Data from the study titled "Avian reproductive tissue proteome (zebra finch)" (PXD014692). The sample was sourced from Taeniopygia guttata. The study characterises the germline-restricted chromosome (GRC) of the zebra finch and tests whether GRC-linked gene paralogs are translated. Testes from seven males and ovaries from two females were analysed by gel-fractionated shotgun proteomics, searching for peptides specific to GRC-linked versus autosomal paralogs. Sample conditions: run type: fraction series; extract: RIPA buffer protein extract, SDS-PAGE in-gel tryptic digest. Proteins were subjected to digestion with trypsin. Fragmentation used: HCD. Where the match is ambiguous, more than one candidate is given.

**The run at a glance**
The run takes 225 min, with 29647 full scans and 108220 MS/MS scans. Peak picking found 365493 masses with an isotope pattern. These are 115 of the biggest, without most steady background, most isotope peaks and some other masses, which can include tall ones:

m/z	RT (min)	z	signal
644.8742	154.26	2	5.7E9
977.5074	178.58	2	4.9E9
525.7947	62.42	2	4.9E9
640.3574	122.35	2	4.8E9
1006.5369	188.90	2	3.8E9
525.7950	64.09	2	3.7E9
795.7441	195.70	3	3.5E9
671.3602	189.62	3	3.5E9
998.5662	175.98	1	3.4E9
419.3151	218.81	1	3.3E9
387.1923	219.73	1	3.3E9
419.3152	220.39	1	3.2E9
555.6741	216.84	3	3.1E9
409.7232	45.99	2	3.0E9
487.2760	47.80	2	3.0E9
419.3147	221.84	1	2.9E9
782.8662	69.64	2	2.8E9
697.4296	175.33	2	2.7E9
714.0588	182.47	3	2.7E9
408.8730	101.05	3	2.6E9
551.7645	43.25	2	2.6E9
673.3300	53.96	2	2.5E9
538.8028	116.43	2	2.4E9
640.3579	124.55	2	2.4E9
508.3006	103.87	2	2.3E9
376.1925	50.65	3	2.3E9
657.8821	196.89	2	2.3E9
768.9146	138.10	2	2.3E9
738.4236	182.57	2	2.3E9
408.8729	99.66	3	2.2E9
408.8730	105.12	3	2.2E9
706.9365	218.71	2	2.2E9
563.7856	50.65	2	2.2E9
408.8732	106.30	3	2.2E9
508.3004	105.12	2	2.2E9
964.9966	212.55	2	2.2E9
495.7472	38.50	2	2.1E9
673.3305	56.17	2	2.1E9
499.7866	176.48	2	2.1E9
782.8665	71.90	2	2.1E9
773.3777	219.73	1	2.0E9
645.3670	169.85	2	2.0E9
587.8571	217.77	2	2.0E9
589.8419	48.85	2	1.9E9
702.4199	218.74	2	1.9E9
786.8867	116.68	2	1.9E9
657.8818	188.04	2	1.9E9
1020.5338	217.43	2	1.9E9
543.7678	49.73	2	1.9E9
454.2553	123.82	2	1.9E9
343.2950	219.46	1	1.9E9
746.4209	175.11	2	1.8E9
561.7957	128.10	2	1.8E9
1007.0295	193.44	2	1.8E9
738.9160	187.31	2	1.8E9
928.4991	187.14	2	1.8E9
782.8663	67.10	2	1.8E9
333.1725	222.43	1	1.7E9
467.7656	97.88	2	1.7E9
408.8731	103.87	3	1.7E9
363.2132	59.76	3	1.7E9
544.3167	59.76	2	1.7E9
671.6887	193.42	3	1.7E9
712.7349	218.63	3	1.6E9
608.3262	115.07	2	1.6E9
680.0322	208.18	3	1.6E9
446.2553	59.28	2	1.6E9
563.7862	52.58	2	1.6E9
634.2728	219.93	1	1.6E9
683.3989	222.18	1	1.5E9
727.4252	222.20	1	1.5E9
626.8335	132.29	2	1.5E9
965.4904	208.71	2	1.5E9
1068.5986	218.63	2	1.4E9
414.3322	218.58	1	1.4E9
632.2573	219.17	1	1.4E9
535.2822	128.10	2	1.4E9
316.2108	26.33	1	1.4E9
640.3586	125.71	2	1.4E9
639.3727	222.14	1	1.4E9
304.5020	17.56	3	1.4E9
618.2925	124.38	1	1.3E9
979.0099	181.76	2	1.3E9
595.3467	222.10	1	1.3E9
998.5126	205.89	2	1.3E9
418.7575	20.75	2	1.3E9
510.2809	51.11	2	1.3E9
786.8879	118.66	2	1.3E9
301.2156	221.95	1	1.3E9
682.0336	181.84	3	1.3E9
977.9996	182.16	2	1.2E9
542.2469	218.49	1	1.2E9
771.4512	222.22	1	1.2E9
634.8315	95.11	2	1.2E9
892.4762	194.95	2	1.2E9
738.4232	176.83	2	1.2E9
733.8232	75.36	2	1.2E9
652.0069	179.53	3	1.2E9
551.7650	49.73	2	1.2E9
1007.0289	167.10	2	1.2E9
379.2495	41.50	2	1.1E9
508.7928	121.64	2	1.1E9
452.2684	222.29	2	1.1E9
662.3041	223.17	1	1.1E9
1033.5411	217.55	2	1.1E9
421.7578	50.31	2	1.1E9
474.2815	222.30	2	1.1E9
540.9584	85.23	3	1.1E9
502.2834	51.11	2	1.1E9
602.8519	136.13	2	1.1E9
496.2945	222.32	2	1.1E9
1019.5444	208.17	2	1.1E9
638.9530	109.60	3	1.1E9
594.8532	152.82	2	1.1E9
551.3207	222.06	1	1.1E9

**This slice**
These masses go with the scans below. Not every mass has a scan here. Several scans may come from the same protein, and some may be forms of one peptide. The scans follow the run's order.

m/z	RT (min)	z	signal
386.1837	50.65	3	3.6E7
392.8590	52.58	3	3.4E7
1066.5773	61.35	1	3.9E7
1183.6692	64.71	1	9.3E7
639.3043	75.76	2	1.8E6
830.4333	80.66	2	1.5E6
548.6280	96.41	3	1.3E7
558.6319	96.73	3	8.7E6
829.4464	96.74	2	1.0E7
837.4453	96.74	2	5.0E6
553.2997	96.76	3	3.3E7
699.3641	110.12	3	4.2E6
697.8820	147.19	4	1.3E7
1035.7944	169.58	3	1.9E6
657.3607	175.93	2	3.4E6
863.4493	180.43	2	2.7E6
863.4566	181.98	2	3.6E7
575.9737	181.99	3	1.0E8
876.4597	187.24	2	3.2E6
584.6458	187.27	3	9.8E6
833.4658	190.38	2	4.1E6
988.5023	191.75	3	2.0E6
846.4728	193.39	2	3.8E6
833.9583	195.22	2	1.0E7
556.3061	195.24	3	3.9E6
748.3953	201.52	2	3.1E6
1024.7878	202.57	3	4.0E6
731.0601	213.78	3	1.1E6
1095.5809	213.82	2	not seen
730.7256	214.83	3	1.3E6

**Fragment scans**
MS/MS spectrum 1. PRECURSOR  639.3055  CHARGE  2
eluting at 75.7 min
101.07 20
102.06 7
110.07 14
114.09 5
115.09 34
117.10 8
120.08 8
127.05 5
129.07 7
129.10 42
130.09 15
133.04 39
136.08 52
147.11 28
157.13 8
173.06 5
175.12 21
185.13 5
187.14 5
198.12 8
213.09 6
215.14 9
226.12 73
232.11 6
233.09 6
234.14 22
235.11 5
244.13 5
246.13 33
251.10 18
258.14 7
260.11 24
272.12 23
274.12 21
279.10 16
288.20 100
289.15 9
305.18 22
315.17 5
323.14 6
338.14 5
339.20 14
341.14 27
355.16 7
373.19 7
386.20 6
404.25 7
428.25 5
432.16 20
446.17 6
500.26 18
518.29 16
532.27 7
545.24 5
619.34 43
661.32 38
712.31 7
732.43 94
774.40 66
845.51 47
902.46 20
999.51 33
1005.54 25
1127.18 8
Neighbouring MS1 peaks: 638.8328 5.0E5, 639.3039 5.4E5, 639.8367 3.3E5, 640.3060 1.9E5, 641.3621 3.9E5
What each peak is: 101.07 Imm-Q, 102.06 Imm-E, 136.08 Imm-Y, 175.12 y1, 251.10 a2, 279.10 b2, 288.20 y2, 339.20 internal PQI, 341.14 internal DPQ, 386.20 y3-NH3, 500.26 y8++, 532.27 y4, 661.32 y5, 712.31 internal PQIEED, 774.40 y6, 902.46 y7, 999.51 y8
Peptide: YDPQIEEDLR (99%)
Further peaks fit a co-eluting peptide: GDVC(cam)IITNVASK (2+), giving 147.11 y1, 173.06 b2, 234.14 y2, 272.12 b3, 305.18 y3, 404.25 y4, 432.16 b4, 518.29 y5, 545.24 b5, 619.34 y6, 732.43 y7, 845.51 y8, 1005.54 y9

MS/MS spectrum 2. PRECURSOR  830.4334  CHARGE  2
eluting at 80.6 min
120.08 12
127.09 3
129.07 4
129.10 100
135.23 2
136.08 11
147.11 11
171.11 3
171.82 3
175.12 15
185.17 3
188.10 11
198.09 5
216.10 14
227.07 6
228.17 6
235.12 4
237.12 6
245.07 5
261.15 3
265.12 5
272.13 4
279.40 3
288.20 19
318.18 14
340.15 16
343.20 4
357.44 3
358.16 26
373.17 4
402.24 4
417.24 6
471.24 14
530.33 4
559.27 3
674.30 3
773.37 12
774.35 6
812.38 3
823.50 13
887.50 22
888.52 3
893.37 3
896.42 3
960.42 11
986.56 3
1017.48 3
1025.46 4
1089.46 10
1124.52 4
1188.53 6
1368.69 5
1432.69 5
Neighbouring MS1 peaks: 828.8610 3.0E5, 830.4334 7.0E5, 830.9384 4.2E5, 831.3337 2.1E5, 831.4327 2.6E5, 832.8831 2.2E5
What each peak is: 129.10 y1-H2O, 147.11 y1, 228.17 b2, 261.15 y2, 318.18 y3, 343.20 b3, 417.24 y4, 530.33 y5, 559.27 b5, 674.30 b6, 773.37 b7, 823.50 y8-CH4SO, 887.50 y8, 986.56 y9, 1432.69 y13
Peptide: VKDTDDVPM(ox)ILVGNK (99%)

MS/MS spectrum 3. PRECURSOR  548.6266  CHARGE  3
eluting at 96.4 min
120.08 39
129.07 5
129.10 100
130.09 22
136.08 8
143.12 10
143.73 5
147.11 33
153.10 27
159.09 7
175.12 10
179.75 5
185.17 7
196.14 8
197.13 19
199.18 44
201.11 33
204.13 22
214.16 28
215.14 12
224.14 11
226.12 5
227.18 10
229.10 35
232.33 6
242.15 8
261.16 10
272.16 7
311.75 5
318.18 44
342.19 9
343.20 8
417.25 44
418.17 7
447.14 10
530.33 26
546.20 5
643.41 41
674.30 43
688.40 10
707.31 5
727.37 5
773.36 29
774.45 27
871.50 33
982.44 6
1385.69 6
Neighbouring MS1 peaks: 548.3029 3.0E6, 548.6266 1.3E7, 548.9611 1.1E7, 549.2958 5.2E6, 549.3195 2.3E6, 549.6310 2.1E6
Against scan 2, the neutral mass is about 15.99 Da lighter. The peaks in common include that scan's b3, b6, b7, y1, y2, y3, y4 and y5. Moved by the same mass: that scan's y8 to 871.50.
What each peak is: 129.10 y1-H2O, 130.09 y1-NH3, 147.11 y1, 261.16 y2, 318.18 y3, 342.19 internal PMI, 343.20 b3, 417.25 y4, 447.14 internal DTDD, 530.33 y5, 643.41 y6, 674.30 b6, 773.36 b7, 774.45 y7, 871.50 y8
Peptide: VKDTDDVPMILVGNK (99%)

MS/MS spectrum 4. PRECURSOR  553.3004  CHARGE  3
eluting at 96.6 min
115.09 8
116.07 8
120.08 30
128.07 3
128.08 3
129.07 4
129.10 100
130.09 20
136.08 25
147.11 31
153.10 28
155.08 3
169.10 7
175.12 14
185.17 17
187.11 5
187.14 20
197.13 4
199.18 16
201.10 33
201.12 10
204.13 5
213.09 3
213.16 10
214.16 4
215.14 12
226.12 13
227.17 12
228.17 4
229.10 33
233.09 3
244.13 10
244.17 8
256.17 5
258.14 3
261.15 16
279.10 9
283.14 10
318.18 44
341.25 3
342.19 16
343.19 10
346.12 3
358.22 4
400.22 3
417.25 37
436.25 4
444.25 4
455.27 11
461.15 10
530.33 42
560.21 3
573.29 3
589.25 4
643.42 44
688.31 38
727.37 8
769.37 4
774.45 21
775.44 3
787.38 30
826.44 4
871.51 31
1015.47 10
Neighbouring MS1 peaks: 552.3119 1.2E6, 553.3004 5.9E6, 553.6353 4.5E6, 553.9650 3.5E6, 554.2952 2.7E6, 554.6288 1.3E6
What each peak is: 129.10 y1-H2O, 130.09 y1-NH3, 147.11 y1, 185.17 internal LV-CO, 197.13 internal VP, 199.18 internal IL-CO, 201.10 internal PM-CO, 213.16 internal LV, 227.17 internal IL, 228.17 b2, 229.10 internal PM, 244.13 y2-NH3, 261.15 y2, 318.18 y3, 342.19 internal PMI, 343.19 b3, 346.12 internal DTE, 358.22 internal MIL, 400.22 y4-NH3, 417.25 y4, 436.25 y8++, 444.25 b4, 455.27 internal PMIL, 461.15 internal DTED, 530.33 y5, 573.29 b5, 643.42 y6, 688.31 b6, 769.37 b7-H2O, 774.45 y7, 787.38 b7, 871.51 y8, 1015.47 b9
Peptide: VKDTEDVPMILVGNK (99%)

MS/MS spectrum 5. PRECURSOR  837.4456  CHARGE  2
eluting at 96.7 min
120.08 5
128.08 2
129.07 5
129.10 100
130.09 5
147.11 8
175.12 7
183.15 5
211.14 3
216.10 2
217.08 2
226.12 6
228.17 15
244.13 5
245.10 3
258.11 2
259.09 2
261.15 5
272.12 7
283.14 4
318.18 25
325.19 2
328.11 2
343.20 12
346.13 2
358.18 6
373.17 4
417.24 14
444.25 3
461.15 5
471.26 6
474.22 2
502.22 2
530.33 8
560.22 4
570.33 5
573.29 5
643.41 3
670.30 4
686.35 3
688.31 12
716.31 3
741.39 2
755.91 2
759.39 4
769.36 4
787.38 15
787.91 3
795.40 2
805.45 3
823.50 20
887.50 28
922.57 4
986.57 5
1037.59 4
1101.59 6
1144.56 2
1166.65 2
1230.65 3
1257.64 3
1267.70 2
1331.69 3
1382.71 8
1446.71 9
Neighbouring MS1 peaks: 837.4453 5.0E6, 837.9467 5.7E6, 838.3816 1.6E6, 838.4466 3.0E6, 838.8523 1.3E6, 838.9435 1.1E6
Against scan 4, this peptide measures about 16.00 Da heavier. The peaks in common include that scan's b6, b7, y1, y2, y3, y4, y5 and y6. Moved by the same mass: that scan's y8 to 887.50.
What each peak is: 129.10 y1-H2O, 130.09 y1-NH3, 147.11 y1, 211.14 b2-NH3, 217.08 internal DT, 228.17 b2, 244.13 y2-NH3, 245.10 internal PM(ox), 261.15 y2, 318.18 y3, 325.19 b3-H2O, 328.11 internal DTE-H2O, 343.20 b3, 346.13 internal DTE, 358.18 internal PM(ox)I, 417.24 y4, 444.25 b4, 461.15 internal DTED, 471.26 internal PM(ox)IL, 474.22 internal KDTE, 530.33 y5, 570.33 internal PM(ox)ILV, 573.29 b5, 643.41 y6, 670.30 b6-H2O, 688.31 b6, 755.91 y14-CH4SO++, 759.39 a7, 769.36 b7-H2O, 787.38 b7, 787.91 y14++, 823.50 y8-CH4SO, 887.50 y8, 922.57 y9-CH4SO, 986.57 y9, 1037.59 y10-CH4SO, 1101.59 y10, 1144.56 b10, 1166.65 y11-CH4SO, 1230.65 y11, 1257.64 b11, 1331.69 y12, 1382.71 y13-CH4SO, 1446.71 y13
Peptide: VKDTEDVPM(ox)ILVGNK (99%)

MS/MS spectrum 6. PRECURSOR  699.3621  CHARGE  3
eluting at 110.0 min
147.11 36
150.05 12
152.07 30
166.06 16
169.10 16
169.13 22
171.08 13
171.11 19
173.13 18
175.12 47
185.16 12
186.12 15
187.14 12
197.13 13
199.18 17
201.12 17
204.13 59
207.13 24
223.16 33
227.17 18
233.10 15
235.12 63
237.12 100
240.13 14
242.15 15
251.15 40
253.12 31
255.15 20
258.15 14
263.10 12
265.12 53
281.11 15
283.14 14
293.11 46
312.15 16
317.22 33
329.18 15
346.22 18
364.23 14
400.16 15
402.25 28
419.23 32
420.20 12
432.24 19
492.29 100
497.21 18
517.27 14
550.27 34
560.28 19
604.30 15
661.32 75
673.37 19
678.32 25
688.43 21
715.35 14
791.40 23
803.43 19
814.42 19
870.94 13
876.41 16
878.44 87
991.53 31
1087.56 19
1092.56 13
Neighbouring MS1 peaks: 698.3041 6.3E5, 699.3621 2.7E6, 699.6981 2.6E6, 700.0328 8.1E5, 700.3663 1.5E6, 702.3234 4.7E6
What each peak is: 147.11 y1, 223.16 a2, 251.15 b2, 312.15 internal PVD, 329.18 internal SLQ, 346.22 b3-H2O, 364.23 b3, 419.23 y4, 492.29 b4, 550.27 y5, 678.32 y6, 791.40 y7, 803.43 b7, 878.44 y8, 991.53 y9, 1087.56 b10-H2O, 1092.56 y10
Peptide: HILQPVDNSTISLQMGTNK (99%)

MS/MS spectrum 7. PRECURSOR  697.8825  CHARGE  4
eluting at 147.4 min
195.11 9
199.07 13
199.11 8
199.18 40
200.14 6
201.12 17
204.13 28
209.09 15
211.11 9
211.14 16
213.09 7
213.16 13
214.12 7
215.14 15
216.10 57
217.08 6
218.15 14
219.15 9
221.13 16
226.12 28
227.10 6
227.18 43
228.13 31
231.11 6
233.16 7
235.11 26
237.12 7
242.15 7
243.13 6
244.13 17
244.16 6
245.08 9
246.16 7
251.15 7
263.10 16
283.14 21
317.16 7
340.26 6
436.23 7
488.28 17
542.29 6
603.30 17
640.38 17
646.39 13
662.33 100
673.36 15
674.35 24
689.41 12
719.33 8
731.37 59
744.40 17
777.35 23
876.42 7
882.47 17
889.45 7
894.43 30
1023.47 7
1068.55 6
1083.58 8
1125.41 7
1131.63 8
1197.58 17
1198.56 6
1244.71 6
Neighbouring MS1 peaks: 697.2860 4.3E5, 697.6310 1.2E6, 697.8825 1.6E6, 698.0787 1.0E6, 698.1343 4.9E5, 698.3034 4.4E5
What each peak is: none made
Peptide: no peptide assigned

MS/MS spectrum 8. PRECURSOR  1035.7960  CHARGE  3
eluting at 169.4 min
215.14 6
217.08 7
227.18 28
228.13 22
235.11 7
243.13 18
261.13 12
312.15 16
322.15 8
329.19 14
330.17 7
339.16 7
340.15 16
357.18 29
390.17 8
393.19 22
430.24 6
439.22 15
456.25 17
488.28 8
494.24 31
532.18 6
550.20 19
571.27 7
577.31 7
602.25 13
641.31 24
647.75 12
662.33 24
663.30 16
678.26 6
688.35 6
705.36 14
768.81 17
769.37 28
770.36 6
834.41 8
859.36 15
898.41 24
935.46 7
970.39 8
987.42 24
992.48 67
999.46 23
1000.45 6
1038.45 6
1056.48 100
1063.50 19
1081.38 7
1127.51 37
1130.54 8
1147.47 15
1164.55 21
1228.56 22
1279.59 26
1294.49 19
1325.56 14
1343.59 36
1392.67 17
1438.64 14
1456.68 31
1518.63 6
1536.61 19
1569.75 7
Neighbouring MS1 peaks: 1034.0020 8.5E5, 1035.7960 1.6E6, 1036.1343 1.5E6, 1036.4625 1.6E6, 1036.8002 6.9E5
What each peak is: 215.14 internal LE-CO, 217.08 internal DT, 227.18 internal IL, 228.13 b2, 243.13 internal LE, 261.13 internal M(ox)L, 312.15 y5-H2O++, 322.15 y2, 329.19 y3-CH4SO, 330.17 internal LDT, 339.16 b3-H2O, 340.15 b3-NH3, 357.18 b3, 390.17 internal M(ox)LE, 393.19 y3, 430.24 y4-CH4SO, 439.22 b4-NH3, 456.25 b4, 494.24 y4, 532.18 internal DC(cam)QQ, 550.20 internal C(cam)M(ox)LE, 571.27 b5, 577.31 y5-CH4SO, 641.31 y5, 663.30 y12-H2O++, 705.36 y6-CH4SO, 769.37 y6, 834.41 y7-CH4SO, 859.36 b7, 898.41 y7, 935.46 y8-CH4SO, 970.39 b8-NH3, 987.42 b8, 992.48 y9-CH4SO, 999.46 y8, 1038.45 y9-H2O, 1056.48 y9, 1127.51 y10, 1147.47 b9, 1228.56 y11, 1279.59 y12-CH4SO, 1294.49 b10, 1325.56 y22++, 1343.59 y12, 1392.67 y13-CH4SO, 1438.64 y13-H2O, 1456.68 y13, 1518.63 b12-H2O, 1536.61 b12, 1569.75 y14
Peptide: QVEVDC(cam)QQC(cam)M(ox)LEILDTAGTEQFTAM(ox)R (99%)

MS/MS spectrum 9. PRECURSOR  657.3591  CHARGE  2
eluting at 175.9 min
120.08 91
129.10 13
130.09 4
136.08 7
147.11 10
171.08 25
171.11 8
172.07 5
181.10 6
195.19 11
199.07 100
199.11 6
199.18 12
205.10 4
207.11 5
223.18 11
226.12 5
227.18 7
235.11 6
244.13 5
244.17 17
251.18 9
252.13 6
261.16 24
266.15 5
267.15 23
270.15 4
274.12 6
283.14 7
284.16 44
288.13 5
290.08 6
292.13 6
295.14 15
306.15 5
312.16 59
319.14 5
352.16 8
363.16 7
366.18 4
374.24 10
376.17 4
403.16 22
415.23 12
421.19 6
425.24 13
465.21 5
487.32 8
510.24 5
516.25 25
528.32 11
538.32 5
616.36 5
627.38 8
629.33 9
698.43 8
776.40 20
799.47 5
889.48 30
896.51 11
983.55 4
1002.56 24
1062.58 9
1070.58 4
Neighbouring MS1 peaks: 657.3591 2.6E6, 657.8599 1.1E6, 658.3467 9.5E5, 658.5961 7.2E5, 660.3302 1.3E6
What each peak is: 129.10 y1-H2O, 130.09 y1-NH3, 147.11 y1, 171.08 a2, 171.11 internal GI, 199.07 b2, 199.18 internal II-CO, 227.18 internal II, 244.13 y2-NH3, 261.16 y2, 274.12 internal LC(cam), 284.16 a3, 290.08 internal C(cam)E, 312.16 b3, 374.24 y3, 403.16 internal LC(cam)E, 425.24 b4, 487.32 y4, 516.25 internal ILC(cam)E, 538.32 b5, 616.36 y5, 776.40 y6, 889.48 y7, 1002.56 y8
Peptide: (+26)-DGIILC(cam)ELINK (90%)

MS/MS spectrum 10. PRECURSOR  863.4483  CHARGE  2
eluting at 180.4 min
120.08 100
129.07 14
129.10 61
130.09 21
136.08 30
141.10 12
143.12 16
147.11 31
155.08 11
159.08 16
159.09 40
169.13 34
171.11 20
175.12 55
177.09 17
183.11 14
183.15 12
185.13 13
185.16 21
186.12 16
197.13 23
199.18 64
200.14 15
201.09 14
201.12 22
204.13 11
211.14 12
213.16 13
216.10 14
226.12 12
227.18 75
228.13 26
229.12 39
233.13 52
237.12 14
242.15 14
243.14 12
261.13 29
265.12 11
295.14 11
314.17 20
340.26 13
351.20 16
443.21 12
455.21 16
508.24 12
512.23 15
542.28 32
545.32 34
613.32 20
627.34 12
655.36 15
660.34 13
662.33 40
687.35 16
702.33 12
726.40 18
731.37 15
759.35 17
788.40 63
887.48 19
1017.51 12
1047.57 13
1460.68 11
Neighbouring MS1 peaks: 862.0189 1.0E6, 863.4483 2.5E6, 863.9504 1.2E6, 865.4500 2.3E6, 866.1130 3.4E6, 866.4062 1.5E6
What each peak is: 120.08 Imm-F, 129.10 y1-H2O, 130.09 y1-NH3, 147.11 y1, 159.09 Imm-W, 200.14 a2, 228.13 b2, 1017.51 b8-H2O, 1047.57 y9
Peptide: LNWHQLENIGNFIK (55%) / QPGAGRLC(cam)PAAAARSSR (5%)

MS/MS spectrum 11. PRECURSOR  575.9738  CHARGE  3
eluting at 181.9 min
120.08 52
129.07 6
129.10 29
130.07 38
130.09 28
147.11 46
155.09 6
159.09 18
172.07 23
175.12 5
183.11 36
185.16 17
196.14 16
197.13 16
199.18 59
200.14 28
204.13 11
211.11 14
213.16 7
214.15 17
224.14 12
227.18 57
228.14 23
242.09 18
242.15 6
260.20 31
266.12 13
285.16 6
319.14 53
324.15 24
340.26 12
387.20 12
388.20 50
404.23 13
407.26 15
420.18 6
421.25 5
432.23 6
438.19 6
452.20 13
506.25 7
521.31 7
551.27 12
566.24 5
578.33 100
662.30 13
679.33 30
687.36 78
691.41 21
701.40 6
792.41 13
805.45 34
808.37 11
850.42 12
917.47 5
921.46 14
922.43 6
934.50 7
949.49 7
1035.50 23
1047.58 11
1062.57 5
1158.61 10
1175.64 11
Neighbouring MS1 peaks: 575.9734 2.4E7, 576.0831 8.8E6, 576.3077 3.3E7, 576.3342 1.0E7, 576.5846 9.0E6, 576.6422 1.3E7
What each peak is: 120.08 Imm-F, 129.10 y1-H2O, 130.09 y1-NH3, 147.11 y1, 159.09 Imm-W, 172.07 internal GN, 200.14 a2, 204.13 y3++, 211.11 b2-NH3, 214.15 internal QL-CO, 228.14 b2, 242.15 internal QL, 260.20 y2, 266.12 internal HQ, 285.16 internal NIG, 319.14 internal GNF, 324.15 internal WH, 388.20 b6-NH3++, 407.26 y3, 432.23 internal IGNF, 438.19 internal NWH, 452.20 internal WHQ, 521.31 y4, 551.27 b4, 566.24 internal NWHQ, 578.33 y5, 662.30 b5-NH3, 679.33 b5, 691.41 y6, 792.41 b6, 805.45 y7, 917.47 y8-NH3, 921.46 b7, 934.50 y8, 1035.50 b8, 1047.58 y9, 1158.61 y10-NH3, 1175.64 y10
Peptide: LNWHQLENIGNFIK (99%)

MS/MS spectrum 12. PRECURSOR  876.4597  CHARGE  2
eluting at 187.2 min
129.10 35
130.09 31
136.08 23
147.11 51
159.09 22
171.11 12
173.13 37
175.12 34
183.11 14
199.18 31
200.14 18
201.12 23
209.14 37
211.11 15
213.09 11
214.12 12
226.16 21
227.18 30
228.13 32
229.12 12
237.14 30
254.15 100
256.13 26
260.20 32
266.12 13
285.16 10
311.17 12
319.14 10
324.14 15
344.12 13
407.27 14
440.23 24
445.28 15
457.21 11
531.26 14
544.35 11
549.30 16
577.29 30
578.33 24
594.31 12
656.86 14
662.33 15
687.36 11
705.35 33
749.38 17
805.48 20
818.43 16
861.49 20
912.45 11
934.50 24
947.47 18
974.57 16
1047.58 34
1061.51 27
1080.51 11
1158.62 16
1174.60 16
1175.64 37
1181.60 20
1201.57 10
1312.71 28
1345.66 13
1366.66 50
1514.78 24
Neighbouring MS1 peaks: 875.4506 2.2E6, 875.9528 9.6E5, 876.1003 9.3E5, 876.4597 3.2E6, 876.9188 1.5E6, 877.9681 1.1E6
Against scan 11, the neutral mass is about 26.01 Da heavier. Shared peaks include scan 11's y1, y2, y3, y5, y8, y9 and y10. Moved by the same mass: that scan's b4 to 577.29, b5 to 705.35, b7 to 947.47, b8 to 1061.51.
What each peak is: 129.10 y1-H2O, 130.09 y1-NH3, 147.11 y1, 159.09 Imm-W, 171.11 internal IG, 200.14 internal NI-CO, 226.16 a2, 228.13 internal NI, 254.15 b2, 260.20 y2, 266.12 internal HQ, 285.16 internal NIG, 319.14 internal GNF, 324.14 internal WH, 407.27 y3, 440.23 b3, 531.26 b8++, 549.30 a4, 577.29 b4, 578.33 y5, 656.86 y11++, 705.35 b5, 818.43 b6, 934.50 y8, 947.47 b7, 1047.58 y9, 1061.51 b8, 1158.62 y10-NH3, 1174.60 b9, 1175.64 y10, 1312.71 y11, 1345.66 b11
Peptide: (+26)-LNWHQLENIGNFIK (80%)

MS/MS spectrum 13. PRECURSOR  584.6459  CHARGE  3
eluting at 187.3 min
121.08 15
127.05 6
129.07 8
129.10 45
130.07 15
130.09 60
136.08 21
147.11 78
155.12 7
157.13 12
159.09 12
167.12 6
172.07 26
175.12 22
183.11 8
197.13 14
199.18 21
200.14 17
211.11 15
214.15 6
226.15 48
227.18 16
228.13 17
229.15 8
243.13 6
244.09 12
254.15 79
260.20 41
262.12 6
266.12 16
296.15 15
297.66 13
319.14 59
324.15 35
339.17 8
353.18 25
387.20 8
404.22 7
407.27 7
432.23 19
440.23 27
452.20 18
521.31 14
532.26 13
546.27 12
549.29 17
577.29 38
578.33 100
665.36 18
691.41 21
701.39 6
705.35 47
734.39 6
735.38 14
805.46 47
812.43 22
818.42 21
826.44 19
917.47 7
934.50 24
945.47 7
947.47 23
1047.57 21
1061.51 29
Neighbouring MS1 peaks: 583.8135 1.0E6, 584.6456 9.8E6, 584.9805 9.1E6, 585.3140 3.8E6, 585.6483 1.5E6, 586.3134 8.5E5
Relative to scan 11, this peptide measures about 26.02 Da heavier. The peaks in common include scan 11's y1, y2, y3, y4, y5, y6, y7 and y8. Moved by the same mass: scan 11's b2 to 254.15, b4 to 577.29, b5 to 705.35, b6 to 818.42, b7 to 947.47.
What each peak is: 129.10 y1-H2O, 130.09 y1-NH3, 147.11 y1, 159.09 Imm-W, 172.07 internal GN, 200.14 internal NI-CO, 226.15 a2, 228.13 internal NI, 243.13 internal LE, 244.09 internal EN, 254.15 b2, 260.20 y2, 262.12 internal NF, 266.12 internal HQ, 296.15 internal WH-CO, 319.14 internal GNF, 324.15 internal WH, 353.18 b5++, 407.27 y3, 432.23 internal IGNF, 440.23 b3, 452.20 internal WHQ, 521.31 y4, 549.29 a4, 577.29 b4, 578.33 y5, 691.41 y6, 705.35 b5, 805.46 y7, 818.42 b6, 917.47 y8-NH3, 934.50 y8, 947.47 b7, 1061.51 b8
Peptide: (+26)-LNWHQLENIGNFIK (85%)

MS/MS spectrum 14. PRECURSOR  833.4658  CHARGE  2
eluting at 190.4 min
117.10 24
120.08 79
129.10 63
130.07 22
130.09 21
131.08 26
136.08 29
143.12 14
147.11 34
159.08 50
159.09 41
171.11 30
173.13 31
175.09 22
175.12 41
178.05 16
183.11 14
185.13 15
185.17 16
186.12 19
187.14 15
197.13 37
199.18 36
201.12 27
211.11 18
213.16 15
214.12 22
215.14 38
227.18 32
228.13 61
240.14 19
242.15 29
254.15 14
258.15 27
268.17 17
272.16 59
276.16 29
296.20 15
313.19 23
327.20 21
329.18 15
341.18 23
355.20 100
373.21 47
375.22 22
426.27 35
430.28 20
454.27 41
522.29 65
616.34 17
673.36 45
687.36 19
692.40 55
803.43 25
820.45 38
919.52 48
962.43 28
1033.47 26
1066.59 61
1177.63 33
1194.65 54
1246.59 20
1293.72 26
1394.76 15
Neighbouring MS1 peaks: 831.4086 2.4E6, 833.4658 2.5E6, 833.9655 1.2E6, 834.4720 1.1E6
What each peak is: 120.08 Imm-F, 129.10 y1-H2O, 130.09 y1-NH3, 131.08 a2, 143.12 internal GI-CO, 147.11 y1, 159.08 b2, 171.11 internal GI, 173.13 internal TV-CO, 183.11 internal TV-H2O, 185.13 internal AL, 187.14 internal LT-CO, 197.13 internal LT-H2O, 201.12 internal TV, 215.14 internal LT, 228.13 internal VQ, 254.15 b3-H2O, 258.15 y2-H2O, 272.16 b3, 329.18 internal TVQ, 355.20 b4-H2O, 373.21 b4, 375.22 y3, 454.27 b5-H2O, 522.29 y4, 692.40 y6, 803.43 y7-NH3, 820.45 y7, 919.52 y8, 1066.59 y9, 1177.63 y10-NH3, 1194.65 y10, 1293.72 y11, 1394.76 y12
Peptide: SALTVQFVQGIFVEK (99%)

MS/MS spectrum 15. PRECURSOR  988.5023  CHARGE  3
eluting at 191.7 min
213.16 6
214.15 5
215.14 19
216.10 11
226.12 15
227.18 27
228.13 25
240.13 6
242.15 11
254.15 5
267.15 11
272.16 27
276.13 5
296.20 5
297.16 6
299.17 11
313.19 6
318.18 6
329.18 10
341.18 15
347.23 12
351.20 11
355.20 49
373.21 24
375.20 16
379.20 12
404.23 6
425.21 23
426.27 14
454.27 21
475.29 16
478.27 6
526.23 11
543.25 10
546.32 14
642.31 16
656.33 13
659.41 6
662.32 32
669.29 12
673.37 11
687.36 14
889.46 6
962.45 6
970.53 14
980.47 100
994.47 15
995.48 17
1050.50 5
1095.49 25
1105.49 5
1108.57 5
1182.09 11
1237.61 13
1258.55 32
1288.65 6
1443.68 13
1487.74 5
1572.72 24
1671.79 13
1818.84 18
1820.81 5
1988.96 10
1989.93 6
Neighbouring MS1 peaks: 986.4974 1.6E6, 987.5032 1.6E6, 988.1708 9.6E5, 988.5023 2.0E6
What each peak is: 254.15 b3-H2O, 272.16 b3, 299.17 internal QGI, 318.18 internal GIF, 329.18 internal TVQ, 355.20 b4-H2O, 373.21 b4, 375.20 internal VQF, 425.21 y3, 454.27 b5-H2O, 669.29 y5, 962.45 y8-H2O, 980.47 y8, 995.48 y16++, 1050.50 y17-H2O++, 1095.49 y9, 1237.61 y20-H2O++, 1258.55 y10, 1989.93 y16
Peptide: SALTVQFVQGIFVEK(cm)YDPTIEDSYR (35%)

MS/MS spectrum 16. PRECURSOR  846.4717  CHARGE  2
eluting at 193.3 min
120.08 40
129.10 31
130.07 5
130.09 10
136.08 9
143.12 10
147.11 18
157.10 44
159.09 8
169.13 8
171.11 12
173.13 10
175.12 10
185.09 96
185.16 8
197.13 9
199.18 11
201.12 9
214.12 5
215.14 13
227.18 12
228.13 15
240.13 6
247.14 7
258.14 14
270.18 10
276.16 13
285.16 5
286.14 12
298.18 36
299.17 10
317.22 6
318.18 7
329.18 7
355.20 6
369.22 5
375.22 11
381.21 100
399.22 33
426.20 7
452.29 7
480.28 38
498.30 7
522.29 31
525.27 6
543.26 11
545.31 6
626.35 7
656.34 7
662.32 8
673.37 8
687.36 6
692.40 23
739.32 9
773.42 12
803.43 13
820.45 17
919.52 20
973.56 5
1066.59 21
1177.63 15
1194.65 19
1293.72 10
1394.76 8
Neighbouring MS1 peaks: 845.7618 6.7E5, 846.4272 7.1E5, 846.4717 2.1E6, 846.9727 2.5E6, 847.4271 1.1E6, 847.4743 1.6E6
Relative to scan 14, the neutral mass is about 26.01 Da heavier. Shared peaks include scan 14's y4, y6, y7, y8, y9, y10, y11 and y12. Shifted by that mass: scan 14's b2 to 185.09, b3 to 298.18, b4 to 399.22.
What each peak is: 120.08 Imm-F, 129.10 y1-H2O, 130.09 y1-NH3, 143.12 internal GI-CO, 147.11 y1, 157.10 a2, 171.11 internal GI, 173.13 internal TV-CO, 185.09 b2, 197.13 internal LT-H2O, 201.12 internal TV, 215.14 internal LT, 228.13 internal VQ, 247.14 internal FV, 258.14 y2-H2O, 270.18 a3, 276.16 y2, 285.16 internal VQG, 298.18 b3, 318.18 internal GIF, 329.18 internal TVQ, 375.22 y3, 381.21 b4-H2O, 399.22 b4, 480.28 b5-H2O, 498.30 b5, 522.29 y4, 626.35 b6, 692.40 y6, 773.42 b7, 803.43 y7-NH3, 820.45 y7, 919.52 y8, 1066.59 y9, 1177.63 y10-NH3, 1194.65 y10, 1293.72 y11, 1394.76 y12
Peptide: (+26)-SALTVQFVQGIFVEK (90%)

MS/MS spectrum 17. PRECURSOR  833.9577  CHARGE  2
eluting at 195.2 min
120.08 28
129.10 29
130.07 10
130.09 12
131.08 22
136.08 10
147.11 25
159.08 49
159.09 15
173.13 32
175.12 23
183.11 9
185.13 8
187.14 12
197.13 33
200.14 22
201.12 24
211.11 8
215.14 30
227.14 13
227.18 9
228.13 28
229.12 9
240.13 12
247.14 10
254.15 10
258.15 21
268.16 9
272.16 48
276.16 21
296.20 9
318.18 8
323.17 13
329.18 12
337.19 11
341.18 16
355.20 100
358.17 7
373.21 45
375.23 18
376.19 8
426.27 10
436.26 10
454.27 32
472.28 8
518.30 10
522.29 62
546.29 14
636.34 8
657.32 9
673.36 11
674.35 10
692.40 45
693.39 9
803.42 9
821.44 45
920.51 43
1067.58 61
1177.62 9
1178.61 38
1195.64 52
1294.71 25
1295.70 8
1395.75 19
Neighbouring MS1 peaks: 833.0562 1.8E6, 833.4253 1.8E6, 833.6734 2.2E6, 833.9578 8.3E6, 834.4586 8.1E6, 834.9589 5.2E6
Compared with scan 14, the neutral mass is about 0.98 Da heavier. Recurring here: that scan's b2, b3, b4, y1, y3, y4 and y6. Shifted by that mass: scan 14's y7 to 821.44, y8 to 920.51, y9 to 1067.58, y10 to 1195.64, y11 to 1294.71.
What each peak is: 120.08 Imm-F, 129.10 y1-H2O, 130.09 y1-NH3, 131.08 a2, 147.11 y1, 159.08 b2, 173.13 internal TV-CO, 183.11 internal TV-H2O, 185.13 internal AL, 187.14 internal LT-CO, 197.13 internal LT-H2O, 200.14 internal VQ-CO, 201.12 internal TV, 215.14 internal LT, 228.13 internal VQ, 229.12 internal VQ(deam), 247.14 internal FV, 254.15 b3-H2O, 258.15 y2-H2O, 272.16 b3, 318.18 internal GIF, 329.18 internal TVQ, 355.20 b4-H2O, 373.21 b4, 375.23 y3, 376.19 internal FVQ(deam), 454.27 b5-H2O, 472.28 b5, 522.29 y4, 692.40 y6, 821.44 y7, 920.51 y8, 1067.58 y9, 1177.62 y10-H2O, 1178.61 y10-NH3, 1195.64 y10, 1294.71 y11, 1395.75 y12
Peptide: SALTVQFVQ(deam)GIFVEK (99%)

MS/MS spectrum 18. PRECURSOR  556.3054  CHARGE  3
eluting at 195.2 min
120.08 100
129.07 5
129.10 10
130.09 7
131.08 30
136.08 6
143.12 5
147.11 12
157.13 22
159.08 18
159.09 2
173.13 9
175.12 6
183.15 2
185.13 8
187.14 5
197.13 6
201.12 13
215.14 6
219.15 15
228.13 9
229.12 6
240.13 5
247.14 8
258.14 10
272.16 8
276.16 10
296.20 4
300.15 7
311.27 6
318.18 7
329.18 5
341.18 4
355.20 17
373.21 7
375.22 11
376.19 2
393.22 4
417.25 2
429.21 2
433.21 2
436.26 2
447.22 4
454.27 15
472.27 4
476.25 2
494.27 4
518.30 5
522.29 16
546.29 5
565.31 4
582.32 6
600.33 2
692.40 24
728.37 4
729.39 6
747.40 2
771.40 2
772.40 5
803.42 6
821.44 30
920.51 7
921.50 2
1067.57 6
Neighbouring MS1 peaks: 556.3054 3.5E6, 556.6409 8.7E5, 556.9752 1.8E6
Same neutral mass as scan 17, at another charge and at about the same time. Shared peaks include that scan's b5, y1, y3, y4, y6, y7, y8 and y9.
What each peak is: 120.08 Imm-F, 129.10 y1-H2O, 130.09 y1-NH3, 131.08 a2, 147.11 y1, 157.13 internal AL-CO, 159.08 b2, 173.13 internal TV-CO, 185.13 internal AL, 187.14 internal LT-CO, 197.13 internal LT-H2O, 201.12 internal TV, 215.14 internal LT, 219.15 internal FV-CO, 228.13 internal VQ, 229.12 internal VQ(deam), 247.14 internal FV, 258.14 y2-H2O, 272.16 b3, 276.16 y2, 300.15 internal Q(deam)GI, 318.18 internal GIF, 329.18 internal TVQ, 355.20 b4-H2O, 373.21 b4, 375.22 y3, 376.19 internal FVQ(deam), 417.25 internal GIFV, 433.21 internal FVQ(deam)G, 447.22 internal Q(deam)GIF, 454.27 b5-H2O, 472.27 b5, 522.29 y4, 582.32 b6-H2O, 600.33 b6, 692.40 y6, 729.39 b7-H2O, 747.40 b7, 803.42 y7-H2O, 821.44 y7, 920.51 y8, 1067.57 y9
Peptide: SALTVQFVQ(deam)GIFVEK (99%)

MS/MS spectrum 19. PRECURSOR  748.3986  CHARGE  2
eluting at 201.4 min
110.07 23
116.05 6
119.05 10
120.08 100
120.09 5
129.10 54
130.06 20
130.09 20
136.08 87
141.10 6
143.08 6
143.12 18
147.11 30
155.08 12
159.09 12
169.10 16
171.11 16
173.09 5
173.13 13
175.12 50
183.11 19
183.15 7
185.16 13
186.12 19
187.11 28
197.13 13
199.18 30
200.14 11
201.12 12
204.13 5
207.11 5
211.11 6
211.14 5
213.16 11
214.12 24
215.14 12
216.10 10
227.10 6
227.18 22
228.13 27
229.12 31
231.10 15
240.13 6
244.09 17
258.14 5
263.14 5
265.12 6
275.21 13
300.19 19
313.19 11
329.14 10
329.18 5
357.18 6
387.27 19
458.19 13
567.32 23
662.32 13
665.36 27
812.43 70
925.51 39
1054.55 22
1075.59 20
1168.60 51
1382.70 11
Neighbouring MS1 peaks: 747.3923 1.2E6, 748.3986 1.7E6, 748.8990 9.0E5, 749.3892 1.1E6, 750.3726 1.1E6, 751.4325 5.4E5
What each peak is: 120.08 Imm-F, 136.08 Imm-Y, 175.12 y1, 185.16 internal LV-CO, 186.12 internal NV-CO, 200.14 a2, 201.12 internal DL-CO, 211.11 b2-NH3, 213.16 internal LV, 214.12 internal NV, 216.10 internal NE-CO, 228.13 b2, 229.12 internal DL, 244.09 internal NE, 357.18 internal NEI, 387.27 y3, 665.36 y5, 812.43 y6, 925.51 y7, 1054.55 y8, 1168.60 y9
Peptide: INVNEIFYDLVR via the M+1 peak (50%) / IN(deam)VNEIFYDLVR (35%)

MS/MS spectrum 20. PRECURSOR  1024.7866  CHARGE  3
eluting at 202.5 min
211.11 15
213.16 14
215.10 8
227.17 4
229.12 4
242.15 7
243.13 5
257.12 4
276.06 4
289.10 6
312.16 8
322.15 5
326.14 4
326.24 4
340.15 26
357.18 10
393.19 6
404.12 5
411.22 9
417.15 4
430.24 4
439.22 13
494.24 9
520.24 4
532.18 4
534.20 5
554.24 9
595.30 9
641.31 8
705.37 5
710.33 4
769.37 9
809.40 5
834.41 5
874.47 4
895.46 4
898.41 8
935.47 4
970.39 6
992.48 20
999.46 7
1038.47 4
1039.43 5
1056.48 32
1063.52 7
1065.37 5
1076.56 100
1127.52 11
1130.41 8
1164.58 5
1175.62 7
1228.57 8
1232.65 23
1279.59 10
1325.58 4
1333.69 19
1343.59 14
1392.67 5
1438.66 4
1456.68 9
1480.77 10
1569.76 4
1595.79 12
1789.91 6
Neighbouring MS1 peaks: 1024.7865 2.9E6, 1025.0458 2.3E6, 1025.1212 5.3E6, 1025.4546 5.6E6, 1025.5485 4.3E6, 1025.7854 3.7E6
Relative to scan 8, this peptide measures about 33.03 Da lighter. Recurring here: that scan's y7, y8, y9, y10, y11, y12, y13 and y14.
What each peak is: 211.11 b2, 312.16 a3, 322.15 y2, 340.15 b3, 393.19 y3, 404.12 internal DC(cam)Q, 411.22 a4, 417.15 internal C(cam)QQ, 430.24 y4-CH4SO, 439.22 b4, 494.24 y4, 532.18 internal DC(cam)QQ, 534.20 internal C(cam)MLE, 554.24 b5, 641.31 y5, 705.37 y6-CH4SO, 769.37 y6, 834.41 y7-CH4SO, 898.41 y7, 970.39 b8, 992.48 y9-CH4SO, 999.46 y8, 1038.47 y9-H2O, 1056.48 y9, 1063.52 y10-CH4SO, 1127.52 y10, 1130.41 b9, 1228.57 y11, 1279.59 y12-CH4SO, 1325.58 y12-H2O, 1343.59 y12, 1392.67 y13-CH4SO, 1438.66 y13-H2O, 1456.68 y13, 1569.76 y14
Peptide: (pyro)-QVEVDC(cam)QQC(cam)MLEILDTAGTEQFTAM(ox)R (99%)

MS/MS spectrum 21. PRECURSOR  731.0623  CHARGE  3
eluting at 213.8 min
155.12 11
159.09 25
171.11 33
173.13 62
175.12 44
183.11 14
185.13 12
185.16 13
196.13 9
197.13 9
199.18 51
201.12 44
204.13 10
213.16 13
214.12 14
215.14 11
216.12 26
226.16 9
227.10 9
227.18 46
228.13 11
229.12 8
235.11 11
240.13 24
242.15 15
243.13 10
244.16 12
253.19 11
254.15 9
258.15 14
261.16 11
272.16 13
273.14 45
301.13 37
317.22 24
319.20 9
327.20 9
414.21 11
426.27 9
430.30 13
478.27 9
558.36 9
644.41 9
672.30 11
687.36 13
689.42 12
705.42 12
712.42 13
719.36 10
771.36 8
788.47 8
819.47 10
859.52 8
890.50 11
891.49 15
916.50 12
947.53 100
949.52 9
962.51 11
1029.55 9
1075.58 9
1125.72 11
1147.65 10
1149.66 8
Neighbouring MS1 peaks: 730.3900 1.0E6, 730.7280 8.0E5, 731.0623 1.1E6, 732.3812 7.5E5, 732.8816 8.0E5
What each peak is: 159.09 Imm-W, 240.13 internal VTG-H2O, 242.15 internal IGA, 254.15 internal TGL-H2O, 258.15 internal VTG, 272.16 internal TGL, 273.14 a2, 301.13 b2, 317.22 y3, 414.21 b3, 430.30 y4, 558.36 y5, 672.30 b5, 705.42 y6, 771.36 b6, 819.47 y7, 890.50 y8, 947.53 y9, 1029.55 y19-NH3++, 1147.65 y11
Peptide: NWIEEVTGLSIGANFQLGLK via the M+2 peak (99%)

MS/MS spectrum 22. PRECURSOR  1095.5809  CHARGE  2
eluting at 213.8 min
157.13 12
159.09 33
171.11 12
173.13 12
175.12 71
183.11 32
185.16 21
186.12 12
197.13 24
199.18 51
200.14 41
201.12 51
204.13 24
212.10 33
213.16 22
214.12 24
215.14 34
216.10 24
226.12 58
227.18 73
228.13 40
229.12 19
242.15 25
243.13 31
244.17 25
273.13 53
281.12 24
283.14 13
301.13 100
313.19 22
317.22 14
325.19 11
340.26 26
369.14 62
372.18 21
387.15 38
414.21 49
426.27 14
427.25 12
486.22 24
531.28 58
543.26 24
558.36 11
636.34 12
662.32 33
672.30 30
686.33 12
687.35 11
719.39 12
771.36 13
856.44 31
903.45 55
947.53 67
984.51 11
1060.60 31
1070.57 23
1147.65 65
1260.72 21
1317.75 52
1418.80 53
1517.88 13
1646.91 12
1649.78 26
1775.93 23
What each peak is: 159.09 Imm-W, 242.15 internal IGA, 273.13 a2, 301.13 b2, 317.22 y3, 372.18 internal IEE, 414.21 b3, 543.26 b4, 558.36 y5, 672.30 b5, 771.36 b6, 947.53 y9, 1060.60 y10, 1147.65 y11, 1260.72 y12, 1317.75 y13, 1418.80 y14, 1517.88 y15, 1646.91 y16, 1775.93 y17
Peptide: NWIEEVTGLSIGANFQLGLK via the M+1 peak (98%)

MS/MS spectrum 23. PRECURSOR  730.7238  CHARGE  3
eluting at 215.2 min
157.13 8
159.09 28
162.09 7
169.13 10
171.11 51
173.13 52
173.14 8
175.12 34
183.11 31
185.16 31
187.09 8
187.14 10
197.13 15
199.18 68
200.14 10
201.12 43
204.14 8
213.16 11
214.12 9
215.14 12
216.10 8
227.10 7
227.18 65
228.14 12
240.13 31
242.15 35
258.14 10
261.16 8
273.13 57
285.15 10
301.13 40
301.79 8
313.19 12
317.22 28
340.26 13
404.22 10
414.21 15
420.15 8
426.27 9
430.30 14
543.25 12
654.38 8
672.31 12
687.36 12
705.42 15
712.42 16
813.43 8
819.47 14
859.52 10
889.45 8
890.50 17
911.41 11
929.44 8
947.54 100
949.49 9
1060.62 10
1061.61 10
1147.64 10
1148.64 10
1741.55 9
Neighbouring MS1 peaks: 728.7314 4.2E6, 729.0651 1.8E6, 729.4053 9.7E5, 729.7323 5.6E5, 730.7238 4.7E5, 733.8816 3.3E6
What each peak is: 159.09 Imm-W, 240.13 internal VTG-H2O, 242.15 internal IGA, 258.14 internal VTG, 273.13 a2, 301.13 b2, 317.22 y3, 414.21 b3, 430.30 y4, 543.25 b4, 672.31 b5, 705.42 y6, 819.47 y7, 890.50 y8, 911.41 b8-H2O, 929.44 b8, 947.54 y9, 1060.62 y10, 1147.64 y11, 1148.64 y11 iso1
Peptide: NWIEEVTGLSIGANFQLGLK via the M+1 peak (99%)

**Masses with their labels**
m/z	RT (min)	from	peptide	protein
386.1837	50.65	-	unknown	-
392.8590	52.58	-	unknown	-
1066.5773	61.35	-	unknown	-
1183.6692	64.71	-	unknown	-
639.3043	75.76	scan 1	YDPQIEEDLR	CNN3
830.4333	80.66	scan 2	VKDTDDVPM(ox)ILVGNK	RAP1B
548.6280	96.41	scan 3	VKDTDDVPMILVGNK	RAP1B
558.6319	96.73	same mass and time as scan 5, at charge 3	VKDTEDVPM(ox)ILVGNK	a variant or close relative of RAP1B
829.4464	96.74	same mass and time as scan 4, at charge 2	VKDTEDVPMILVGNK	a variant or close relative of RAP1B
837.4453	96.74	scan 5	VKDTEDVPM(ox)ILVGNK	a variant or close relative of RAP1B
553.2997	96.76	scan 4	VKDTEDVPMILVGNK	a variant or close relative of RAP1B
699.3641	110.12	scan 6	HILQPVDNSTISLQMGTNK	CNN3
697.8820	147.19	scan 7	unknown	-
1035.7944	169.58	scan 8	QVEVDC(cam)QQC(cam)M(ox)LEILDTAGTEQFTAM(ox)R	a variant or close relative of RAP1B
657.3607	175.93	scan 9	(+26)-DGIILC(cam)ELINK	CNN3
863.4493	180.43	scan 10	LNWHQLENIGNFIK (uncertain)	CNN3, if the peptide is right
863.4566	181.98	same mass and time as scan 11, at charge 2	LNWHQLENIGNFIK	CNN3
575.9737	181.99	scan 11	LNWHQLENIGNFIK	CNN3
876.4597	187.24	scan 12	(+26)-LNWHQLENIGNFIK (uncertain)	CNN3, if the peptide is right
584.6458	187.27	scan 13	(+26)-LNWHQLENIGNFIK	CNN3
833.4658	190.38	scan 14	SALTVQFVQGIFVEK	RAP1B
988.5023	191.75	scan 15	SALTVQFVQGIFVEK(cm)YDPTIEDSYR (only a guess)	RAP1B, if the peptide is right
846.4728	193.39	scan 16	(+26)-SALTVQFVQGIFVEK	RAP1B
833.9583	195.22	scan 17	SALTVQFVQ(deam)GIFVEK	RAP1B
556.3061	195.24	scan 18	SALTVQFVQ(deam)GIFVEK	RAP1B
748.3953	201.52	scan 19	INVNEIFYDLVR via the M+1 peak (uncertain)	RAP1B
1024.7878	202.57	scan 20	(pyro)-QVEVDC(cam)QQC(cam)MLEILDTAGTEQFTAM(ox)R	a variant or close relative of RAP1B
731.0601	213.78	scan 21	NWIEEVTGLSIGANFQLGLK via the M+2 peak	CNN3
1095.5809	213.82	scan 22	NWIEEVTGLSIGANFQLGLK via the M+1 peak	CNN3
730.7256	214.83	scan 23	NWIEEVTGLSIGANFQLGLK via the M+1 peak	CNN3

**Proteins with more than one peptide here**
- Scans 1, 6, 9, 11, 13, 21, 22 and 23: 5 peptides of Calponin (CNN3, H0Z5D6). These scans cover residues 24-64, 78-91 and 233-251 of its 349 residues. Scans 10 and 12 may belong here too.
- Scans 2, 3, 4, 5, 8, 14, 16, 17, 18, 19 and 20: 5 peptides of small monomeric GTPase (RAP1B, A0A674H8Y4) or of its close relatives. Scan 15 may belong here too.